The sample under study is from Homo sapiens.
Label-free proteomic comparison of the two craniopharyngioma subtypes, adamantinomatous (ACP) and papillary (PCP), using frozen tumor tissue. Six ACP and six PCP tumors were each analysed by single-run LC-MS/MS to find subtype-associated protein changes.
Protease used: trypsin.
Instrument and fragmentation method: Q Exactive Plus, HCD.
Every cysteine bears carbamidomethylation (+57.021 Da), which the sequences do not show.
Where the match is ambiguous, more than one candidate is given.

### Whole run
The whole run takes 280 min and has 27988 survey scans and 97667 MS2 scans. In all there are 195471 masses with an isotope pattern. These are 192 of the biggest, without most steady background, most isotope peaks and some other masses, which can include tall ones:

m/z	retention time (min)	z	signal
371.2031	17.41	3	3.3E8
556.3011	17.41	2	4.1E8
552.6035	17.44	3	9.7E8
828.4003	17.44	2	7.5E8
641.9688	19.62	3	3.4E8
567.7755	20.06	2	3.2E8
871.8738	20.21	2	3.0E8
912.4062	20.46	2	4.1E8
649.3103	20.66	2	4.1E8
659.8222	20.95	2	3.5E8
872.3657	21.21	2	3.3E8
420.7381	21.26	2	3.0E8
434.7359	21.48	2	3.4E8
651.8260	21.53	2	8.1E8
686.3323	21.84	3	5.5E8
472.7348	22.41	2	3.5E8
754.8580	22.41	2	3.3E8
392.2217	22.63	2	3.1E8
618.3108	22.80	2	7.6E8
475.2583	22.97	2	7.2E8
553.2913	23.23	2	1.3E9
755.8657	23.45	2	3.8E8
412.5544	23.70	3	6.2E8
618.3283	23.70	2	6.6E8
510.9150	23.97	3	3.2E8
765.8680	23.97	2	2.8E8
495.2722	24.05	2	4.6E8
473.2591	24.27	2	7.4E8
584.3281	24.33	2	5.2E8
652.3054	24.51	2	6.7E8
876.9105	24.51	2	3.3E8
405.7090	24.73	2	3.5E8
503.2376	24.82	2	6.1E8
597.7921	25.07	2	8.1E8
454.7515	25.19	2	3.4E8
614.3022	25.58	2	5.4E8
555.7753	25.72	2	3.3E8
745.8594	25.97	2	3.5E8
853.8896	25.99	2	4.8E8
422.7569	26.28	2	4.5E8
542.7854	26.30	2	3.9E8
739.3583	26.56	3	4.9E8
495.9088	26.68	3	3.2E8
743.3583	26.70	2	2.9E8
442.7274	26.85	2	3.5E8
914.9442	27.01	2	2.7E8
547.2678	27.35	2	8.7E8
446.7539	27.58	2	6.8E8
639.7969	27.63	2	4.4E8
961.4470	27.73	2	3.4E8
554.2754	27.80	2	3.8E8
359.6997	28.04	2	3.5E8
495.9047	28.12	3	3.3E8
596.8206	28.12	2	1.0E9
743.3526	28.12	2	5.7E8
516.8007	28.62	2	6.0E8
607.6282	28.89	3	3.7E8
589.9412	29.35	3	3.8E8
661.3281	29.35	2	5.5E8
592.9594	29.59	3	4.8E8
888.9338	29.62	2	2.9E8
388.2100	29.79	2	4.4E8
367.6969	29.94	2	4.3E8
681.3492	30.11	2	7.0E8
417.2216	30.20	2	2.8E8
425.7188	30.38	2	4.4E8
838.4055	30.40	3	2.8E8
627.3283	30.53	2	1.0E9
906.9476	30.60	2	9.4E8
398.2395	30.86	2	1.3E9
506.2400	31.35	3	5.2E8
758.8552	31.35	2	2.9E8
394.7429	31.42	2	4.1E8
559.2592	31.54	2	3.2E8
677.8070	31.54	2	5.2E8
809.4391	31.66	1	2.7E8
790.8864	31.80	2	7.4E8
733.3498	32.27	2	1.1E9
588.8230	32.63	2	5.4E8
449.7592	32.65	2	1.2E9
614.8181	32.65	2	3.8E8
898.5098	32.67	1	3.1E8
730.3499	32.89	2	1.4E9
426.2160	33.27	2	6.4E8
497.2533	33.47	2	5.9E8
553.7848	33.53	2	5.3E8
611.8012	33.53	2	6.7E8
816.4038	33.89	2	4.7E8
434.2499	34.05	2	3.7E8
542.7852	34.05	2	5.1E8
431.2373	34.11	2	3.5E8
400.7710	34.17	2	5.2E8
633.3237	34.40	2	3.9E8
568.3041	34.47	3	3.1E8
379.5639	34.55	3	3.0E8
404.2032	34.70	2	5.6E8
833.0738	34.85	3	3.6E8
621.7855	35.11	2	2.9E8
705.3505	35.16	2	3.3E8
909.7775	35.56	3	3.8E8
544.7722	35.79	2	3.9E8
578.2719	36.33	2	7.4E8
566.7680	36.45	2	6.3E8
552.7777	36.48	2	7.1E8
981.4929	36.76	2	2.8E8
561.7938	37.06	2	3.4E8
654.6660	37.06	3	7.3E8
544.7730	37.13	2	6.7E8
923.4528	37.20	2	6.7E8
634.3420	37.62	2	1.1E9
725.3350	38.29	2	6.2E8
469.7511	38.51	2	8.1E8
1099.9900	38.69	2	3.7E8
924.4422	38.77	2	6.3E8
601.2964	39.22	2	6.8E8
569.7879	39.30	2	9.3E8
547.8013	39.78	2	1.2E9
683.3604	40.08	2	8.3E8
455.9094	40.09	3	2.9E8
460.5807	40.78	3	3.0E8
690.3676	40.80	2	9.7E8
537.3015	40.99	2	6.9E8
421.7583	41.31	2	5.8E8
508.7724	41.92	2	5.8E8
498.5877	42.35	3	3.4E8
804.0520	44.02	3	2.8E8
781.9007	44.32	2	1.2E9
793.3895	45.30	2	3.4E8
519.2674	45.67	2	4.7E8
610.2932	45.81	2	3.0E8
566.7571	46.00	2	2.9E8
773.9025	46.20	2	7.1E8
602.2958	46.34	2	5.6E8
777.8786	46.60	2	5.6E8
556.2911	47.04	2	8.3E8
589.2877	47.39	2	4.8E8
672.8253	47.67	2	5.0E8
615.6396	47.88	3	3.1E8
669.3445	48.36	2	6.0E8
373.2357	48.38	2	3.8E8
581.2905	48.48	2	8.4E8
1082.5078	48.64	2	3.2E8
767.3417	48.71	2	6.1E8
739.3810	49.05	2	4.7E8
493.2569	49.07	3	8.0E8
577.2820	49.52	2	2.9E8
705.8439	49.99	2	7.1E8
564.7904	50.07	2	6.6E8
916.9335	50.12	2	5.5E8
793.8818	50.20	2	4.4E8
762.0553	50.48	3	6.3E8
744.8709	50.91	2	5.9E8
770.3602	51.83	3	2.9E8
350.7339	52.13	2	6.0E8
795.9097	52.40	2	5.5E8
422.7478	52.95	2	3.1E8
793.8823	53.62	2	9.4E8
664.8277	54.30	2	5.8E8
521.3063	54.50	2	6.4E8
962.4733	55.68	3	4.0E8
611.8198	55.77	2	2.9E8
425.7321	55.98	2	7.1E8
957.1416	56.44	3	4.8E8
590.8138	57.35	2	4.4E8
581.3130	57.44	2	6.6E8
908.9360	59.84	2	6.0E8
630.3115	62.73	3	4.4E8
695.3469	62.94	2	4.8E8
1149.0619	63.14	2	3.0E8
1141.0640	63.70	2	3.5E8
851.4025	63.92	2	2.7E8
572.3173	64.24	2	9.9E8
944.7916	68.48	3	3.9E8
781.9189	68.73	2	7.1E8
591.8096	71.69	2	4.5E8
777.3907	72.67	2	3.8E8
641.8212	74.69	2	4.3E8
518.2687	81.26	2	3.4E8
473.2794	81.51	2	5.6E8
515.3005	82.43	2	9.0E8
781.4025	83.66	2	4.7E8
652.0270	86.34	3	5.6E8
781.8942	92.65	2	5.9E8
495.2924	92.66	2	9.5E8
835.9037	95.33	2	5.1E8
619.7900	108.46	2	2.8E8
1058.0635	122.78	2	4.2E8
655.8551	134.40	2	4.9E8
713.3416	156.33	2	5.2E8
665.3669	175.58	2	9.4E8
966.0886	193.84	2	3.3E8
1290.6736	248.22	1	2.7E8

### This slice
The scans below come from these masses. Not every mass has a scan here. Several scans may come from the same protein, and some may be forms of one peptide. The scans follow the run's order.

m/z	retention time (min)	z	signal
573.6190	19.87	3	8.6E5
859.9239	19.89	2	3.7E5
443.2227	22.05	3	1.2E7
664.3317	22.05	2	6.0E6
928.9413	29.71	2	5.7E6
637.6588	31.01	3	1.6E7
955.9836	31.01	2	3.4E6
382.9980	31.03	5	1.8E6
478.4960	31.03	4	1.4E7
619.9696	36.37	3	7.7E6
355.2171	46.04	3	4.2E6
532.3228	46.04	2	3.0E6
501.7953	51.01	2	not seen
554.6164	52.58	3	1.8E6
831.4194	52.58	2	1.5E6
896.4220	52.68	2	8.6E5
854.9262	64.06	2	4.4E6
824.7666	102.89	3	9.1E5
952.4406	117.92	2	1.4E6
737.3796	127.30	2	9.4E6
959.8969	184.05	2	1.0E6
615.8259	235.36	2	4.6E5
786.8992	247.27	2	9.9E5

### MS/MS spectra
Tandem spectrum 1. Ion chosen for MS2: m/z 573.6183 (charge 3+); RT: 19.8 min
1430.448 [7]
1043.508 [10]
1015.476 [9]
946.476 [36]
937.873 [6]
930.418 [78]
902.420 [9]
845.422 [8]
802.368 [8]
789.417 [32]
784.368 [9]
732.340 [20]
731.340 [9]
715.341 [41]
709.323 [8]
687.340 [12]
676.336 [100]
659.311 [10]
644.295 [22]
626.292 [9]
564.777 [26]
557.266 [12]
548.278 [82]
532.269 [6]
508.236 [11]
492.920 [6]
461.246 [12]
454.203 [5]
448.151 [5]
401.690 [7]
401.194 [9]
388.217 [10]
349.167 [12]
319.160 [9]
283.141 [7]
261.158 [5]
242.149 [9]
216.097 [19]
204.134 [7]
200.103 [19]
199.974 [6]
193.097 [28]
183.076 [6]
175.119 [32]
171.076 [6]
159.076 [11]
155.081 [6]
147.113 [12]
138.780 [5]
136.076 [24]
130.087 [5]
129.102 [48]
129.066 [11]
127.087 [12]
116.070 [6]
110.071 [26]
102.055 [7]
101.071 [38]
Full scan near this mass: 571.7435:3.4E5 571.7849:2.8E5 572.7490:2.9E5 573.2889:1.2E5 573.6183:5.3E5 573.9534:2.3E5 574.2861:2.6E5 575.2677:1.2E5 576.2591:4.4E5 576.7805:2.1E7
Best hit: RAAEESASQIQSSAQR - 0.99
From: Laminin subunit beta-3 (LAMB3, Q13751)
Peak labels: {"y_1": 175.119, "y_4": 461.246, "y_5": 548.278, "y_6": 676.336, "y_7": 789.417, "b_5": 557.266, "b_6": 644.295, "b_7": 715.341, "b_8": 802.368, "b_8^2+": 401.690, "b_9": 930.418, "b_10": 1043.508, "y_6-17": 659.311, "b_6-18": 626.292, "b_7-18^2+": 349.167, "b_8-18": 784.368, "a_7": 687.340, "int. SA": 159.076, "int. AQ": 200.103, "int. SQ": 216.097, "int. QI": 242.149, "immonium Q": 101.071, "immonium E": 102.055}

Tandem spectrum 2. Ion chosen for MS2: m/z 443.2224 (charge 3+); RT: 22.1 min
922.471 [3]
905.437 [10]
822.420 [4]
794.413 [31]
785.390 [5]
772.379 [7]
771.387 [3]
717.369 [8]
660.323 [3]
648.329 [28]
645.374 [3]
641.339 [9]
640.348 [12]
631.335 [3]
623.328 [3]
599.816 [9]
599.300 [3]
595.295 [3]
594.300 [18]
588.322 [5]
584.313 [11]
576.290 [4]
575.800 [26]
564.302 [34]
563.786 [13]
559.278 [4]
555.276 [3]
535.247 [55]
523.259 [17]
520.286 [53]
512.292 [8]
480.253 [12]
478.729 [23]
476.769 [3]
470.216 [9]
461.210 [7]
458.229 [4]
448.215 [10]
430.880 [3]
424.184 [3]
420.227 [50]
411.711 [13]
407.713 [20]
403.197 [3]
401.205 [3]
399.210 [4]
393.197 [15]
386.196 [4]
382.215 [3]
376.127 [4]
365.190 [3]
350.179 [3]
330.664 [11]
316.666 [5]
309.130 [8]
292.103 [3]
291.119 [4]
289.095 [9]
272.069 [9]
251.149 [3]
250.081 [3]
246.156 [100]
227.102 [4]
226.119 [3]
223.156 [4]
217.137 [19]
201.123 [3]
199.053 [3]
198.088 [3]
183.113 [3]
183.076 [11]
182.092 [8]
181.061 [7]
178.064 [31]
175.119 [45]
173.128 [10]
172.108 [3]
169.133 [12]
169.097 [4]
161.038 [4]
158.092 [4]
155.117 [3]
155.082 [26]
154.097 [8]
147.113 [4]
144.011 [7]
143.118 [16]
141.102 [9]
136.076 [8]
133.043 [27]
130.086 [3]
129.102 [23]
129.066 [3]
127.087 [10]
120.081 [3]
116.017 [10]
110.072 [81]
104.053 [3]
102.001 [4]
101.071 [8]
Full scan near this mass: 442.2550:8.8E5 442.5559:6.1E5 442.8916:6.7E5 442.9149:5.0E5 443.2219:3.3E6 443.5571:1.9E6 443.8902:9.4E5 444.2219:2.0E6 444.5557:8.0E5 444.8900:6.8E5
Best hit: CQSLPQRPN[+0.9840]AR - 0.98
From: Laminin subunit beta-3 (LAMB3, Q13751)
Peak labels: {"y_1": 175.119, "y_2": 246.156, "y_7^2+": 420.227, "y_8^2+": 476.769, "y_9^2+": 520.286, "y_10^2+": 584.313, "b_2": 289.095, "b_3": 376.127, "y_1-17": 158.092, "y_7-17": 822.420, "y_7-17^2+": 411.711, "y_10-17^2+": 575.800, "b_2-17": 272.069, "a_1": 133.043, "int. PQRPN[+0.9840]": 594.300, "immonium Q": 101.071}

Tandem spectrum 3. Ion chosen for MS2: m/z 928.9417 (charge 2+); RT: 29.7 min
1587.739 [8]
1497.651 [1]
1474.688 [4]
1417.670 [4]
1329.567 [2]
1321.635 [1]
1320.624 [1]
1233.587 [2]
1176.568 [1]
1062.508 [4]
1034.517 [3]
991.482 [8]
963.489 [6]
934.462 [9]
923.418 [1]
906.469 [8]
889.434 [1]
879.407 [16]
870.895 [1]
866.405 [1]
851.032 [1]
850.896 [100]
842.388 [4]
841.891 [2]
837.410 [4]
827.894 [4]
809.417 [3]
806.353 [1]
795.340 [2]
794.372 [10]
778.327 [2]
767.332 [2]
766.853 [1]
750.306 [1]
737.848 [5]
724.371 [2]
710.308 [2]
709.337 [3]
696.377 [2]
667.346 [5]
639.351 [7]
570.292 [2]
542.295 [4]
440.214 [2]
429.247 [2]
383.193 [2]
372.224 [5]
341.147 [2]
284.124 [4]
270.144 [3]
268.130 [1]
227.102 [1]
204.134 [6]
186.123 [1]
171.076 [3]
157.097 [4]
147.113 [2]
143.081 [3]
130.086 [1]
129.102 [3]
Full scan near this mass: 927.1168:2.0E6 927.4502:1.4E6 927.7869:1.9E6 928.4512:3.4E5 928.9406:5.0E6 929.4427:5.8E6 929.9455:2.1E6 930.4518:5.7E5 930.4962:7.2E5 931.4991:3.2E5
Best hit: VHHYSGNNIELGTACGK - 0.90
From: Large ribosomal subunit protein eL30 (RPL30, P62888)
Peak labels: {"y_1": 147.113, "y_2": 204.134, "y_10": 1062.508, "y_11": 1176.568, "y_12": 1233.587, "y_13": 1320.624, "y_16^2+": 879.407, "b_7": 795.340, "b_12": 1321.635, "y_1-18": 129.102, "y_1-17": 130.086, "y_2-18": 186.123, "y_16-17^2+": 870.895, "b_7-17": 778.327}

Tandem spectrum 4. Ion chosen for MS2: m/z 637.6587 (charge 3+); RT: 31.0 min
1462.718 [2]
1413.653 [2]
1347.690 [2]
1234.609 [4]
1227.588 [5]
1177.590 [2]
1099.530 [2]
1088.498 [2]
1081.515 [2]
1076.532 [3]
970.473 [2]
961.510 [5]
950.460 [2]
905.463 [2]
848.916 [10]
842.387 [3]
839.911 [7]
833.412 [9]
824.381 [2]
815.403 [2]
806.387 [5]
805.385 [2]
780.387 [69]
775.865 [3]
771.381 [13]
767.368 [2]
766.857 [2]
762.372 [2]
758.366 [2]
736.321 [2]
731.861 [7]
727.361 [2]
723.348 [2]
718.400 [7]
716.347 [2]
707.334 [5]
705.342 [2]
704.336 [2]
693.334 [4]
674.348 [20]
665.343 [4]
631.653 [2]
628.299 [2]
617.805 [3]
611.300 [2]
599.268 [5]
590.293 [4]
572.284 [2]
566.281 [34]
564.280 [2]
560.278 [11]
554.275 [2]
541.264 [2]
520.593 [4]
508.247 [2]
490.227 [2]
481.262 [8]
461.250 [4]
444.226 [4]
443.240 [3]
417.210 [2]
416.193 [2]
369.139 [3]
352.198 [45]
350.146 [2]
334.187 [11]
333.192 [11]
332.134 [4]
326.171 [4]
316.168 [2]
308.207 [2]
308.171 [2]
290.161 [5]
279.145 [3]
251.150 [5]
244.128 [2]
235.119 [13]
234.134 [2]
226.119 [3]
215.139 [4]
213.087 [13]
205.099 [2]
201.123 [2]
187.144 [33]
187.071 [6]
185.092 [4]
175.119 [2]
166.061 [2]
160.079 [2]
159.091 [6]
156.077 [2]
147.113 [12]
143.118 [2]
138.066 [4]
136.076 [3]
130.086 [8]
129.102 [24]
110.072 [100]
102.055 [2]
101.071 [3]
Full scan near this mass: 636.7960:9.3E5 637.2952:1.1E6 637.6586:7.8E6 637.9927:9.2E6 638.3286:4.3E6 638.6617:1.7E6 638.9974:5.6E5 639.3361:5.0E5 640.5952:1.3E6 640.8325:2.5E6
Best hit: TLHPDLGTDKDKEQWK - 0.99
From: L-lactate dehydrogenase A chain (LDHA, P00338)
Peak labels: {"y_1": 147.113, "y_2": 333.192, "y_3": 461.250, "y_4": 590.293, "y_6": 833.412, "y_6^2+": 417.210, "y_7": 961.510, "y_7^2+": 481.262, "y_8": 1076.532, "y_9": 1177.590, "y_10": 1234.609, "y_10^2+": 617.805, "y_11": 1347.690, "y_11^2+": 674.348, "y_12": 1462.718, "y_12^2+": 731.861, "y_13^2+": 780.387, "y_13^3+": 520.593, "y_14^2+": 848.916, "y_14^3+": 566.281, "y_15^2+": 905.463, "b_2": 215.139, "b_3": 352.198, "b_5": 564.280, "b_9": 950.460, "y_1-18": 129.102, "y_1-17": 130.086, "y_2-17": 316.168, "y_3-18": 443.240, "y_3-17": 444.226, "y_4-18": 572.284, "y_6-18": 815.403, "y_11-18^2+": 665.343, "y_12-17^2+": 723.348, "y_13-18^2+": 771.381, "y_14-18^2+": 839.911, "b_3-18": 334.187, "a_2": 187.144, "p-18^3+": 631.653, "int. PD-28": 185.092, "int. PD": 213.087, "int. HP": 235.119, "int. DK": 244.128, "int. LH": 251.150, "int. PDL": 326.171, "int. HPD": 350.146, "int. PDLGTD": 599.268, "immonium Q": 101.071, "immonium E": 102.055, "immonium H": 110.072, "immonium W": 159.091}

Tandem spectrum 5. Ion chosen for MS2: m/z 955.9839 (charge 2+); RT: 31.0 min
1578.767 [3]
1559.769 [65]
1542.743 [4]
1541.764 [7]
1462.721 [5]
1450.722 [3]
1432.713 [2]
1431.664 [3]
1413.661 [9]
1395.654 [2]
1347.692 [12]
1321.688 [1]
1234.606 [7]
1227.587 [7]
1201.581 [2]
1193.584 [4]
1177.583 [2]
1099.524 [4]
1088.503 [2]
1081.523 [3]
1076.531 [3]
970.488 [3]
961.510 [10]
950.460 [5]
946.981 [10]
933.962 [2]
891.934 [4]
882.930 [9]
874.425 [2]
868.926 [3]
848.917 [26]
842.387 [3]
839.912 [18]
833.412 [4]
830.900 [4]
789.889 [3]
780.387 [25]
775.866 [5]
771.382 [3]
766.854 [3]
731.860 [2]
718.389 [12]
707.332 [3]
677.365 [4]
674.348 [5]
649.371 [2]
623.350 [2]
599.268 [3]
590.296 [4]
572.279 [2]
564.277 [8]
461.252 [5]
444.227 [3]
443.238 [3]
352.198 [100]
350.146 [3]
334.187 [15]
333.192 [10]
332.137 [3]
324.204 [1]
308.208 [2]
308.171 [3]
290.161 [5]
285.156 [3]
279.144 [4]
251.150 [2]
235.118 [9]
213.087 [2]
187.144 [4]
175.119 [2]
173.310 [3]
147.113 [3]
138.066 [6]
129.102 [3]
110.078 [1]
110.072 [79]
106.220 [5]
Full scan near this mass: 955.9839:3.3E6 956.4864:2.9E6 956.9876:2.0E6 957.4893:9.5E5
The same neutral mass as scan 4, in a different charge state and at about the same time. Recurring here: scan 4's y_9, y_10, y_11, y_11^2+, y_12, y_12^2+, y_13^2+ and y_14^2+.
Best hit: TLHPDLGTDKDKEQWK - 0.99
From: L-lactate dehydrogenase A chain (LDHA, P00338)
Peak labels: {"y_1": 147.113, "y_2": 333.192, "y_3": 461.252, "y_4": 590.296, "y_5": 718.389, "y_6": 833.412, "y_7": 961.510, "y_8": 1076.531, "y_9": 1177.583, "y_10": 1234.606, "y_11": 1347.692, "y_11^2+": 674.348, "y_12": 1462.721, "y_12^2+": 731.860, "y_13": 1559.769, "y_13^2+": 780.387, "y_14^2+": 848.917, "b_3": 352.198, "b_5": 564.277, "b_6": 677.365, "b_9": 950.460, "b_11": 1193.584, "b_12": 1321.688, "b_13": 1450.722, "b_14": 1578.767, "b_14^2+": 789.889, "b_15^2+": 882.930, "y_1-18": 129.102, "y_3-18": 443.238, "y_3-17": 444.227, "y_4-18": 572.279, "y_13-18": 1541.764, "y_13-17": 1542.743, "y_13-18^2+": 771.382, "y_14-18^2+": 839.912, "b_3-18": 334.187, "b_13-18": 1432.713, "b_15-17^2+": 874.425, "a_2": 187.144, "a_3": 324.204, "a_6": 649.371, "p-18^2+": 946.981, "int. PD": 213.087, "int. HP": 235.118, "int. LH": 251.150, "int. HPD": 350.146, "int. PDLGTD": 599.268, "immonium H": 110.072}

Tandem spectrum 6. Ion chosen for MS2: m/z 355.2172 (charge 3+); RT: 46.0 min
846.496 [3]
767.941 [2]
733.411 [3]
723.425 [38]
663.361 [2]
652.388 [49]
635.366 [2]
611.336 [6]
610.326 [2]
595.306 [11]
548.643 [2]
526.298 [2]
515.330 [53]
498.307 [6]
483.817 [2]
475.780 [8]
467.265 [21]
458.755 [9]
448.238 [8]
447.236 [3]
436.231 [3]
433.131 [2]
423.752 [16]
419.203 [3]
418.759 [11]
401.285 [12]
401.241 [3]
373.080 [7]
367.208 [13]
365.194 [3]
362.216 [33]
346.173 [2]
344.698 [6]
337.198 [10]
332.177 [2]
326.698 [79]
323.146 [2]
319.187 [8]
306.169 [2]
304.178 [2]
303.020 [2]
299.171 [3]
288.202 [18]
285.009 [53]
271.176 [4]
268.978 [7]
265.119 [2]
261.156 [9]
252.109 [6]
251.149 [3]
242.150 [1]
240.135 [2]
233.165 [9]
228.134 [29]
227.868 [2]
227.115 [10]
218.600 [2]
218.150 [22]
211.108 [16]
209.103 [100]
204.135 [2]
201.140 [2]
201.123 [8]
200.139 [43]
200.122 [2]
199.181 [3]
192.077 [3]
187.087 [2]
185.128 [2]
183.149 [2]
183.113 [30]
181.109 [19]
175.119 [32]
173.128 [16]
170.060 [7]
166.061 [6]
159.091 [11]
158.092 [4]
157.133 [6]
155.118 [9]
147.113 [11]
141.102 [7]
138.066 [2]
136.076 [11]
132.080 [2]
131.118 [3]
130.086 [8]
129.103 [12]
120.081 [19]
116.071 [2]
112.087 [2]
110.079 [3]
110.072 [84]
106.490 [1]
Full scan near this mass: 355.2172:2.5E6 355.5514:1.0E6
Best hit: LNLAHNILR - 0.99
From: Prolargin (PRELP, P51888)
Peak labels: {"y_1": 175.119, "y_2": 288.202, "y_3": 401.285, "y_4": 515.330, "y_5": 652.388, "y_5^2+": 326.698, "y_6": 723.425, "y_6^2+": 362.216, "y_7^2+": 418.759, "y_8^2+": 475.780, "b_2": 228.134, "b_6": 663.361, "y_1-17": 158.092, "y_2-17": 271.176, "y_4-17": 498.307, "y_5-17": 635.366, "y_8-17^2+": 467.265, "b_2-17": 211.108, "a_2": 200.139, "int. LA-28": 157.133, "int. AH-28": 181.109, "int. LA": 185.128, "int. AH": 209.103, "int. HN": 252.109, "int. NLA": 299.171, "int. AHN": 323.146, "int. HNI": 365.194, "int. NLAH": 436.231, "immonium H": 110.072, "immonium R-17": 112.087, "a_2 13C": 201.140}

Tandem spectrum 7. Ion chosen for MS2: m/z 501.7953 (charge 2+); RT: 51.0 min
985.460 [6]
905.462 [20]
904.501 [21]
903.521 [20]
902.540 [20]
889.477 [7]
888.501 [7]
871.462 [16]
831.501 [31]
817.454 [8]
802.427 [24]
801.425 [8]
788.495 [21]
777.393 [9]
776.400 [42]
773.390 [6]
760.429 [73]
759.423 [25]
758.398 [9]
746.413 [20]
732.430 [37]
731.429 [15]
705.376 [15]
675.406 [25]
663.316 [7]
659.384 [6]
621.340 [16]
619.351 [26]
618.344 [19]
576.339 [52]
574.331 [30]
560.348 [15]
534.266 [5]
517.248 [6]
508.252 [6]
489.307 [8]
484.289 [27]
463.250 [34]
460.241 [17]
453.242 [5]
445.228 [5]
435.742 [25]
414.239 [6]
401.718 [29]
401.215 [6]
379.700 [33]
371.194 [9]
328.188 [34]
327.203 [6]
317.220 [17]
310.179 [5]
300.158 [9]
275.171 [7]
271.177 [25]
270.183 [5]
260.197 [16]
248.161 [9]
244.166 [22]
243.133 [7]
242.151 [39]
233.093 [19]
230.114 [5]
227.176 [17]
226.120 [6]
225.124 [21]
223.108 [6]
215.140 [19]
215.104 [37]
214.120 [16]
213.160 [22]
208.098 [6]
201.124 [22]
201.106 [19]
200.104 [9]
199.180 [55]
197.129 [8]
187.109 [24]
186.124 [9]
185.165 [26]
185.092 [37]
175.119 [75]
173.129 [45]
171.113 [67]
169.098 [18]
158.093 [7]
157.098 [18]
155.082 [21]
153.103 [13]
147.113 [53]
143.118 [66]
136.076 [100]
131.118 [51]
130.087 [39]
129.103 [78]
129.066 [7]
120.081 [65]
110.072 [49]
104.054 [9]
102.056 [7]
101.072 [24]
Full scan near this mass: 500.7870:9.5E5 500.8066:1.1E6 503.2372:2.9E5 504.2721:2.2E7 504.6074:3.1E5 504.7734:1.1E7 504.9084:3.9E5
Best hit: VDLVLSQTK - 0.99
From: Laminin subunit beta-3 (LAMB3, Q13751)
Peak labels: {"y_1": 147.113, "y_2": 248.161, "y_4": 463.250, "y_5": 576.339, "y_6": 675.406, "y_7": 788.495, "y_8": 903.521, "b_2": 215.104, "b_3": 328.188, "y_1-18": 129.103, "y_1-17": 130.087, "b_3-18": 310.179, "a_2": 187.109, "immonium Q": 101.072}

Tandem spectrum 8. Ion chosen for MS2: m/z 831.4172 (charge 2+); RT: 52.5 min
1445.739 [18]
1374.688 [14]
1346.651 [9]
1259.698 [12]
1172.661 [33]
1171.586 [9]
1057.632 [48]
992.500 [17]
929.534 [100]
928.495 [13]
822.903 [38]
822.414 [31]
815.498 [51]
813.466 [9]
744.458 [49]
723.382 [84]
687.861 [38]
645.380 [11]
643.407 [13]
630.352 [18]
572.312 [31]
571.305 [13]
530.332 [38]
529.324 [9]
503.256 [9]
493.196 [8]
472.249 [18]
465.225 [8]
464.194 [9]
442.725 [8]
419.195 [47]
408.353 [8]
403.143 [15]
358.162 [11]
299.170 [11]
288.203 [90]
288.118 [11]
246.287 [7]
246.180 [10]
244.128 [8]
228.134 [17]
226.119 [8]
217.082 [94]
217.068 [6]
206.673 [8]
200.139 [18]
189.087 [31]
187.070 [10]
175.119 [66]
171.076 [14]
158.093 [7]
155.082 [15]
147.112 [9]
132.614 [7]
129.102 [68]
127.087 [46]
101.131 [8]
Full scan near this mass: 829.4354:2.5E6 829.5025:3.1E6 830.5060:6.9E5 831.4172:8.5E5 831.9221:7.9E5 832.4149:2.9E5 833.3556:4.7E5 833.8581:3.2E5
Best hit: SEADSDKNATILELR - 0.99
From: Desmoplakin (DSP, P15924)
Peak labels: {"y_1": 175.119, "y_2": 288.203, "y_4": 530.332, "y_5": 643.407, "y_6": 744.458, "y_7": 815.498, "y_8": 929.534, "y_9": 1057.632, "y_9^2+": 529.324, "y_10": 1172.661, "y_11": 1259.698, "y_11^2+": 630.352, "y_12^2+": 687.861, "y_13": 1445.739, "y_13^2+": 723.382, "b_2": 217.082, "b_3": 288.118, "b_4": 403.143, "y_1-17": 158.093, "a_2": 189.087, "p-18^2+": 822.414, "p-17^2+": 822.903, "int. AD": 187.070, "int. DK": 244.128}

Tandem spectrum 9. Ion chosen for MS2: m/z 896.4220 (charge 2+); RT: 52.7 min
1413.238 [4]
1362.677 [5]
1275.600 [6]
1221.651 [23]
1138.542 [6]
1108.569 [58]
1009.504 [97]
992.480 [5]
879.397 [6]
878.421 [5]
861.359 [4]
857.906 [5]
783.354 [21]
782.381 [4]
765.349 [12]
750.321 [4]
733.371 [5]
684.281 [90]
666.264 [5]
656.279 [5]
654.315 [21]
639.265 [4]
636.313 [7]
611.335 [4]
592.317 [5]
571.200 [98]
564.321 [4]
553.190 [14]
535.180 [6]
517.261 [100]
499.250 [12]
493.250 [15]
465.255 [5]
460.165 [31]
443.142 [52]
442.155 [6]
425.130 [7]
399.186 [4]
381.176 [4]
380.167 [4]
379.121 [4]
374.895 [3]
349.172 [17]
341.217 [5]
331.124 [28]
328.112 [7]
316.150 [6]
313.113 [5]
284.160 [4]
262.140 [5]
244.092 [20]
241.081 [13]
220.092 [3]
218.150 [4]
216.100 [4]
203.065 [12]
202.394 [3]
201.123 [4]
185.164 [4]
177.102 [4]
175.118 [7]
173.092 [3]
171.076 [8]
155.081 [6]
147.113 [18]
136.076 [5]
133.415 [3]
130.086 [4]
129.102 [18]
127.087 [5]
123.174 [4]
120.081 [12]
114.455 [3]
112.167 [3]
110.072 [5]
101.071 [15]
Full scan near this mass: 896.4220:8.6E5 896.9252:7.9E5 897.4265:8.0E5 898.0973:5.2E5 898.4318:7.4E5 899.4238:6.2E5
Best hit: [-17.0265]-QESDQLVLNQHPASDK - 0.90
From: Desmoplakin (DSP, P15924)
Peak labels: {"y_1": 147.113, "y_2": 262.140, "y_3": 349.172, "y_5": 517.261, "y_6": 654.315, "y_7": 782.381, "y_9": 1009.504, "y_10": 1108.569, "y_11": 1221.651, "y_11^2+": 611.335, "b_2": 241.081, "b_3": 328.112, "b_4": 443.142, "b_5": 571.200, "b_6": 684.281, "b_7": 783.354, "b_10": 1138.542, "b_11": 1275.600, "y_1-18": 129.102, "y_1-17": 130.086, "y_5-18": 499.250, "y_6-18": 636.313, "b_4-18": 425.130, "b_5-18": 553.190, "b_6-18": 666.264, "b_7-18": 765.349, "b_8-18": 878.421, "b_8-17": 879.397, "b_9-18": 992.480, "int. SD": 203.065, "int. DQ-28": 216.100, "int. DQ": 244.092, "int. SDQ-18": 313.113, "int. SDQ": 331.124, "int. QLV": 341.217, "int. NQH": 380.167, "int. ESDQ": 460.165, "int. LNQH": 493.250, "immonium Q": 101.071, "immonium H": 110.072}

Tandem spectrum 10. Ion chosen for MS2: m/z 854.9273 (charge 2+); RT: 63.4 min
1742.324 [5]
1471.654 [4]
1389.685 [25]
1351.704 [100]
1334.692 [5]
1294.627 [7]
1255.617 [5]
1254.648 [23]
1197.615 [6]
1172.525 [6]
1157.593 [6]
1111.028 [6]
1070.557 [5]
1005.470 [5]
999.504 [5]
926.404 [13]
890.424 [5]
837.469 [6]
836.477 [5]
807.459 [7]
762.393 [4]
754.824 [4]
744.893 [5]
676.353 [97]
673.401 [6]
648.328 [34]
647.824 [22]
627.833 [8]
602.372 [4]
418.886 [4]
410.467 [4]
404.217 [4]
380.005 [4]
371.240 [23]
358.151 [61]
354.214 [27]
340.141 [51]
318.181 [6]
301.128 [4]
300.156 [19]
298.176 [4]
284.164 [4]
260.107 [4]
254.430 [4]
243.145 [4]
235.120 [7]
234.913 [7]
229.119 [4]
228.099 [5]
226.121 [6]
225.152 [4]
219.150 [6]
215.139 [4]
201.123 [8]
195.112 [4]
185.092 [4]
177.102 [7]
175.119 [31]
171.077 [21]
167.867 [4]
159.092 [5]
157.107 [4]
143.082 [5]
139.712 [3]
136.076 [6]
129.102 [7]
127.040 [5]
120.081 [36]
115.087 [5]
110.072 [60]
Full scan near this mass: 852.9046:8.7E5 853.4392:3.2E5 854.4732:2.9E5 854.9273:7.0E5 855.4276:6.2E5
Best hit: GYHPPSAYYAVSQLR - 0.99
From: Laminin subunit beta-3 (LAMB3, Q13751)
Peak labels: {"y_1": 175.119, "y_5": 602.372, "y_6": 673.401, "y_7": 836.477, "y_9": 1070.557, "y_10": 1157.593, "y_11": 1254.648, "y_11^2+": 627.833, "y_12": 1351.704, "y_12^2+": 676.353, "y_13^2+": 744.893, "b_3": 358.151, "y_1-18": 157.107, "y_12-17": 1334.692, "b_3-18": 340.141, "int. PS": 185.092, "int. PP": 195.112, "int. HP": 235.120, "int. YH": 301.128, "immonium H": 110.072, "immonium Y": 136.076}

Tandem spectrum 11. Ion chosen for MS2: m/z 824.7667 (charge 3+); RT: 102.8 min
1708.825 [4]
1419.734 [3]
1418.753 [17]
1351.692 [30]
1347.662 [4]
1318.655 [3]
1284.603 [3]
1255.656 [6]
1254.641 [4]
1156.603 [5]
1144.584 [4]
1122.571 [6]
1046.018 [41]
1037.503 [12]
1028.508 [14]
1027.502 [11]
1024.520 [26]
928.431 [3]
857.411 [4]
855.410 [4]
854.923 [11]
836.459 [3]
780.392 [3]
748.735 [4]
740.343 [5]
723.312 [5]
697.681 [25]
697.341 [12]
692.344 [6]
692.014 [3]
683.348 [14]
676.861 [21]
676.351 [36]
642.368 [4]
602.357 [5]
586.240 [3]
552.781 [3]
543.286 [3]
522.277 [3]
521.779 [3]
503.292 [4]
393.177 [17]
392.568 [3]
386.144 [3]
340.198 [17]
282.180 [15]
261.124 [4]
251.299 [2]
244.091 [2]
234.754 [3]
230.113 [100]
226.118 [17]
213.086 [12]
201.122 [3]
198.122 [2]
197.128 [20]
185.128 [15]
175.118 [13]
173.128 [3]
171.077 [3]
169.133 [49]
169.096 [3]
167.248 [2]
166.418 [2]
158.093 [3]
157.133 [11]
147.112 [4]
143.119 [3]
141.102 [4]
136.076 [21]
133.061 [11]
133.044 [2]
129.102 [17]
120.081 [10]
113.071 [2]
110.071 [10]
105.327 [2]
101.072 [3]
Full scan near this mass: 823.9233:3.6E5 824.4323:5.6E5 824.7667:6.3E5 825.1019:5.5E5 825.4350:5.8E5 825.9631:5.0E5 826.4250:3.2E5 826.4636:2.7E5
Best hit: LAPVPQ[+0.9840]RGYHPPSAYYAVSQLR via the M+1 peak - 0.85
From: Laminin subunit beta-3 (LAMB3, Q13751)
Peak labels: {"y_1": 175.118, "y_4": 503.292, "y_5": 602.357, "y_7": 836.459, "y_11": 1254.641, "y_12": 1351.692, "y_12^2+": 676.351, "y_15": 1708.825, "y_15^2+": 854.923, "y_18^2+": 1046.018, "b_2": 185.128, "b_3": 282.180, "b_19^2+": 1028.508, "y_1-17": 158.093, "y_18-17^2+": 1037.503, "a_2": 157.133, "int. PQ[+0.9840]RGYH": 740.343, "immonium Q": 101.072, "immonium H": 110.071, "immonium Y": 136.076}

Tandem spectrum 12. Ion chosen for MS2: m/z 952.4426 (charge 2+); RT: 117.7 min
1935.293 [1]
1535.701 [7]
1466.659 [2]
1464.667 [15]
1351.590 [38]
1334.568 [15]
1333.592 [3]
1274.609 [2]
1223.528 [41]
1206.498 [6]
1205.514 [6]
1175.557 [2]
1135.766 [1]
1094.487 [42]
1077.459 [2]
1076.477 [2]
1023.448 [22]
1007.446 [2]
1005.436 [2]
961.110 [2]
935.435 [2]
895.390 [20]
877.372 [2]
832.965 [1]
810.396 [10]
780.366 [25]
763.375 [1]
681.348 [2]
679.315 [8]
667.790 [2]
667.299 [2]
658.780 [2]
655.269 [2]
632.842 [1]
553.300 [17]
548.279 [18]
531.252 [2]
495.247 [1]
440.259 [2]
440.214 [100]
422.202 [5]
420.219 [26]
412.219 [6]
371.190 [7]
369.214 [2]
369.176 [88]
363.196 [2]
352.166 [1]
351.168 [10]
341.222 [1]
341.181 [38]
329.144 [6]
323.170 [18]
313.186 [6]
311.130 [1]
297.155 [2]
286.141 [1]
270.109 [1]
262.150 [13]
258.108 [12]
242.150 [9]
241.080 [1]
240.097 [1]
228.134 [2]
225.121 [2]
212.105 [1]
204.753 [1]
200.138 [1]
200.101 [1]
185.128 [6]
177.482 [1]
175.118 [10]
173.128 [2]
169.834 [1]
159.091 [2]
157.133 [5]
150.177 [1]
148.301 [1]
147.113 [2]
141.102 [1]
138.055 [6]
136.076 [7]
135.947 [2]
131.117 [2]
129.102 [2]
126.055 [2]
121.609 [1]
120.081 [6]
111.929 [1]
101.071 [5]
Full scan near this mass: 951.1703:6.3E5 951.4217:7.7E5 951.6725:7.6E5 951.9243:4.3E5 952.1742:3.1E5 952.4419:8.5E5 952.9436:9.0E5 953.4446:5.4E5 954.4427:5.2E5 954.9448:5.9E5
Best hit: [-17.0265]-QGTVALQEAQDTMQGTSR - 0.99
From: Laminin subunit beta-3 (LAMB3, Q13751)
Peak labels: {"y_1": 175.118, "y_2": 262.150, "y_3": 363.196, "y_4": 420.219, "y_5": 548.279, "y_6": 679.315, "y_7": 780.366, "y_8": 895.390, "y_9": 1023.448, "y_10": 1094.487, "y_11": 1223.528, "y_12": 1351.590, "y_13": 1464.667, "y_14": 1535.701, "b_3": 270.109, "b_4": 369.176, "b_5": 440.214, "b_6": 553.300, "b_7": 681.348, "b_8": 810.396, "y_5-17": 531.252, "y_8-18": 877.372, "y_9-18": 1005.436, "y_10-18": 1076.477, "y_10-17": 1077.459, "y_11-18": 1205.514, "y_11-17": 1206.498, "y_12-18": 1333.592, "y_12-17": 1334.568, "y_12-18^2+": 667.299, "y_12-17^2+": 667.790, "b_4-18": 351.168, "b_5-18": 422.202, "b_14-18": 1466.659, "a_4": 341.181, "a_5": 412.219, "int. AL-28": 157.133, "int. AL": 185.128, "int. AQ": 200.101, "int. QE-18": 240.097, "int. LQ": 242.150, "int. QE": 258.108, "int. ALQ": 313.186, "int. QEA": 329.144, "int. LQE": 371.190, "immonium Q": 101.071}

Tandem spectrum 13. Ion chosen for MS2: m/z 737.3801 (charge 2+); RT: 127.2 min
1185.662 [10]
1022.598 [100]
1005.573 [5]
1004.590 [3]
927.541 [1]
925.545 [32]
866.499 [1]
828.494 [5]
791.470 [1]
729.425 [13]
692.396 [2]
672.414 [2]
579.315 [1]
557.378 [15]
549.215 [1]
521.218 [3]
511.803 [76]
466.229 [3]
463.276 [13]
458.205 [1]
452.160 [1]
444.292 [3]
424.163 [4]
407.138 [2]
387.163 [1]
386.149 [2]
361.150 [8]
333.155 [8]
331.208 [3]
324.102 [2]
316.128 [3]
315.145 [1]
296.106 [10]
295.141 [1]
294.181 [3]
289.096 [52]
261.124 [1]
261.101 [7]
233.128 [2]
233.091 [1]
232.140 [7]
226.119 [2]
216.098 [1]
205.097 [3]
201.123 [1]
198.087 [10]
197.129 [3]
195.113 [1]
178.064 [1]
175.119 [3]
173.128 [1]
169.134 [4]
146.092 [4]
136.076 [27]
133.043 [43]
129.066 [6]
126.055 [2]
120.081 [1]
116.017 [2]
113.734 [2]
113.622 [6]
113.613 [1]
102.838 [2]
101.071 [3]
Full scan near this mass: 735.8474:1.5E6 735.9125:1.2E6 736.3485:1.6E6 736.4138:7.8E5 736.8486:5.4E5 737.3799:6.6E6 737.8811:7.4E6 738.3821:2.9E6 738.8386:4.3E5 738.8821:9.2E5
Best hit: GACYPPVGDLLVGR - 0.99
From: Laminin subunit beta-3 (LAMB3, Q13751)
Peak labels: {"y_1": 175.119, "y_2": 232.140, "y_3": 331.208, "y_4": 444.292, "y_5": 557.378, "y_7": 729.425, "y_8": 828.494, "y_9": 925.545, "y_9^2+": 463.276, "y_10": 1022.598, "y_10^2+": 511.803, "y_11": 1185.662, "b_2": 129.066, "b_3": 289.096, "b_4": 452.160, "b_5": 549.215, "y_10-18": 1004.590, "y_10-17": 1005.573, "a_2": 101.071, "a_3": 261.101, "a_4": 424.163, "a_5": 521.218, "int. PV-28": 169.134, "int. PP": 195.113, "int. PV": 197.129, "int. YP-28": 233.128, "int. YP": 261.124, "int. PPV": 294.181, "int. CY-28": 296.106, "int. CY": 324.102, "int. PPVGD": 466.229, "int. PPVGDL": 579.315, "immonium C(cam)": 133.043, "immonium Y": 136.076}

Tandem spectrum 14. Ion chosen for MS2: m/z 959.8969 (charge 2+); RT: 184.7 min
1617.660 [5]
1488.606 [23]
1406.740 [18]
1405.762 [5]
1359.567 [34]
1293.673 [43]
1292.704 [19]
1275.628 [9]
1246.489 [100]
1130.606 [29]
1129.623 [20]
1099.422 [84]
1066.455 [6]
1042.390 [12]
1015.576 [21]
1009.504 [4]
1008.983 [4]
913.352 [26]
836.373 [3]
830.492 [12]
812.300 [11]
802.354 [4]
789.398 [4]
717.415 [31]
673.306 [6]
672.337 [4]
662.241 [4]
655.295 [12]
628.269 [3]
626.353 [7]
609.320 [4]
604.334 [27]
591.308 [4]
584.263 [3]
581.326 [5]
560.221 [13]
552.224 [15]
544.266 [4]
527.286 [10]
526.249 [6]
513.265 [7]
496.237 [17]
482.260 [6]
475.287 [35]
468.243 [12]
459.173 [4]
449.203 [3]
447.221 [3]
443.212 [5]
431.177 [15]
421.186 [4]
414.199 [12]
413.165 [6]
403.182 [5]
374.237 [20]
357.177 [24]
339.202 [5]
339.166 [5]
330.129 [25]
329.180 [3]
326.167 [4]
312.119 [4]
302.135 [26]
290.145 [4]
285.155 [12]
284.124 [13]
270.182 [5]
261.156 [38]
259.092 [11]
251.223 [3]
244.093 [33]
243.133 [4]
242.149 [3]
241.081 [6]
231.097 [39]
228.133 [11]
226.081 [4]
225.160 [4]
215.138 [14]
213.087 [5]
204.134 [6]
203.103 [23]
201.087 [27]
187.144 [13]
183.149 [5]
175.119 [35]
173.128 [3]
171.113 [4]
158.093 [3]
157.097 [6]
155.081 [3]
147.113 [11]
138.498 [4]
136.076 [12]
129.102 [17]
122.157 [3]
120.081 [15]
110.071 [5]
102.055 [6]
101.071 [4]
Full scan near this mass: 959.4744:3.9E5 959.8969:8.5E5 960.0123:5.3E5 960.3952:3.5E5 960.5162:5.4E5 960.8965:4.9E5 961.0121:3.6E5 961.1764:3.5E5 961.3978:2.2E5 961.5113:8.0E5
Best hit: TEAEELFGETMEMMDR - 0.99
From: Laminin subunit beta-3 (LAMB3, Q13751)
Peak labels: {"y_1": 175.119, "y_2": 290.145, "y_3": 421.186, "y_4": 552.224, "y_6": 812.300, "y_7": 913.352, "y_8": 1042.390, "y_9": 1099.422, "y_10": 1246.489, "y_11": 1359.567, "y_12": 1488.606, "y_13": 1617.660, "b_2": 231.097, "b_3": 302.135, "b_4": 431.177, "b_5": 560.221, "b_6": 673.306, "y_1-17": 158.093, "y_3-18": 403.182, "b_2-18": 213.087, "b_3-18": 284.124, "b_4-18": 413.165, "b_6-18": 655.295, "b_7-18": 802.354, "a_2": 203.103, "int. EA": 201.087, "int. EL-28": 215.138, "int. EE-18": 241.081, "int. EL": 243.133, "int. EE": 259.092, "int. EAE-18": 312.119, "int. EAE": 330.129, "int. AEEL": 443.212, "int. ELFG": 447.221, "int. EAEE": 459.173, "immonium E": 102.055, "immonium F": 120.081}

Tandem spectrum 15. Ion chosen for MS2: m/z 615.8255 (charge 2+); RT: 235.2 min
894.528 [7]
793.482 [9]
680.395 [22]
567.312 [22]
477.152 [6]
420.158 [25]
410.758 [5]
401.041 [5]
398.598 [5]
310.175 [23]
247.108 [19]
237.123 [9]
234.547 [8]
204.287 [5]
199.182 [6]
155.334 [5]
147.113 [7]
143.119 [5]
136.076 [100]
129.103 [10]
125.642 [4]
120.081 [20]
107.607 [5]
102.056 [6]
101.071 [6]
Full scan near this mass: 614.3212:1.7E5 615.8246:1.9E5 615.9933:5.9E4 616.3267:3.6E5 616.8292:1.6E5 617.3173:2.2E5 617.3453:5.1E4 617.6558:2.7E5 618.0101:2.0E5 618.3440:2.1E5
Best hit: [+42.0106]-MYTLLSGLYK - 0.99
From: ADP-ribosylation factor-related protein 1 (ARFRP1, Q13795)
Peak labels: {"y_1": 147.113, "y_2": 310.175, "y_5": 567.312, "y_6": 680.395, "y_7": 793.482, "y_8": 894.528, "y_1-18": 129.103, "b_3-18": 420.158, "immonium Y": 136.076}

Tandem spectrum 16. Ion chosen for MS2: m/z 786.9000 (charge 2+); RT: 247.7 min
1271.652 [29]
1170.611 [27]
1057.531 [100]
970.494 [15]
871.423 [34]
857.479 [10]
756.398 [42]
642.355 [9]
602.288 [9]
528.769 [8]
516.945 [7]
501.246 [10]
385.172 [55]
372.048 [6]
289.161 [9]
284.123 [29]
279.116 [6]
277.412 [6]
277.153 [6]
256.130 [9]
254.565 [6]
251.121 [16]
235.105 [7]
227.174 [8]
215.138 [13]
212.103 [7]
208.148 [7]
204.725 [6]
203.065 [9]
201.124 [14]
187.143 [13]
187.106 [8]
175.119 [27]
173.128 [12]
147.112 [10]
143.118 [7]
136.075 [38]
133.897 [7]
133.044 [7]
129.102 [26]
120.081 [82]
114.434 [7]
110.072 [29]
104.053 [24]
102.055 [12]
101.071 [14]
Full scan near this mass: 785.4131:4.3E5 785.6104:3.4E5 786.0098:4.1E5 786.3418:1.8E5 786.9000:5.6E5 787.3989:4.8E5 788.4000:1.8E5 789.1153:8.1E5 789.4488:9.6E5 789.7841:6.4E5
Best hit: DSVTISVDGVVYYR - 0.99
From: Stomatin (STOM, P27105)
Peak labels: {"y_1": 175.119, "y_3": 501.246, "y_6": 756.398, "y_7": 871.423, "y_8": 970.494, "y_9": 1057.531, "y_10": 1170.611, "y_11": 1271.652, "b_2": 203.065, "b_3-18": 284.123, "b_4-18": 385.172, "int. VT-28": 173.128, "int. SV": 187.106, "int. TI-28": 187.143, "int. VT": 201.124, "int. TI": 215.138, "immonium Y": 136.075}

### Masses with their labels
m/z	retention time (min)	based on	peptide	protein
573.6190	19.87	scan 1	RAAEESASQIQSSAQR	LAMB3
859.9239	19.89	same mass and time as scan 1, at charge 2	RAAEESASQIQSSAQR	LAMB3
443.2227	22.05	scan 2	CQSLPQRPN[+0.9840]AR	LAMB3
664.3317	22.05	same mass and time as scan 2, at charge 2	CQSLPQRPN[+0.9840]AR	LAMB3
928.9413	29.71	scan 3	VHHYSGNNIELGTACGK	RPL30
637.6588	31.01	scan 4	TLHPDLGTDKDKEQWK	LDHA
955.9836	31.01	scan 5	TLHPDLGTDKDKEQWK	LDHA
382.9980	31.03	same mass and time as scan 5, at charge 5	TLHPDLGTDKDKEQWK	LDHA
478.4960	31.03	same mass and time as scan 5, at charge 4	TLHPDLGTDKDKEQWK	LDHA
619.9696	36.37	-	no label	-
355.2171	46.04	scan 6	LNLAHNILR	PRELP
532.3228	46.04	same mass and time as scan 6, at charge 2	LNLAHNILR	PRELP
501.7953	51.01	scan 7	VDLVLSQTK	LAMB3
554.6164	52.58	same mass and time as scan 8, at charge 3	SEADSDKNATILELR	DSP
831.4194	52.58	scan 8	SEADSDKNATILELR	DSP
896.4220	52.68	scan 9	[-17.0265]-QESDQLVLNQHPASDK	DSP
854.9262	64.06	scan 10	GYHPPSAYYAVSQLR	LAMB3
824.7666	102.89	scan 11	LAPVPQ[+0.9840]RGYHPPSAYYAVSQLR via the M+1 peak	LAMB3
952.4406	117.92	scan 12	[-17.0265]-QGTVALQEAQDTMQGTSR	LAMB3
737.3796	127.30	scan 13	GACYPPVGDLLVGR	LAMB3
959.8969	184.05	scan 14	TEAEELFGETMEMMDR	LAMB3
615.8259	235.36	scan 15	[+42.0106]-MYTLLSGLYK	ARFRP1
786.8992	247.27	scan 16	DSVTISVDGVVYYR	STOM

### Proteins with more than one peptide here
- Scans 1, 2, 7, 10, 11, 12, 13 and 14: 8 peptides of Laminin subunit beta-3 (LAMB3, Q13751). These scans cover residues 24-37, 173-183, 224-245, 854-869, 945-953, 989-1006 and 1110-1125 of its 1172 residues.
- Scans 8 and 9: 2 peptides of Desmoplakin (DSP, P15924). These scans cover residues 331-346 and 1739-1753 of its 2871 residues.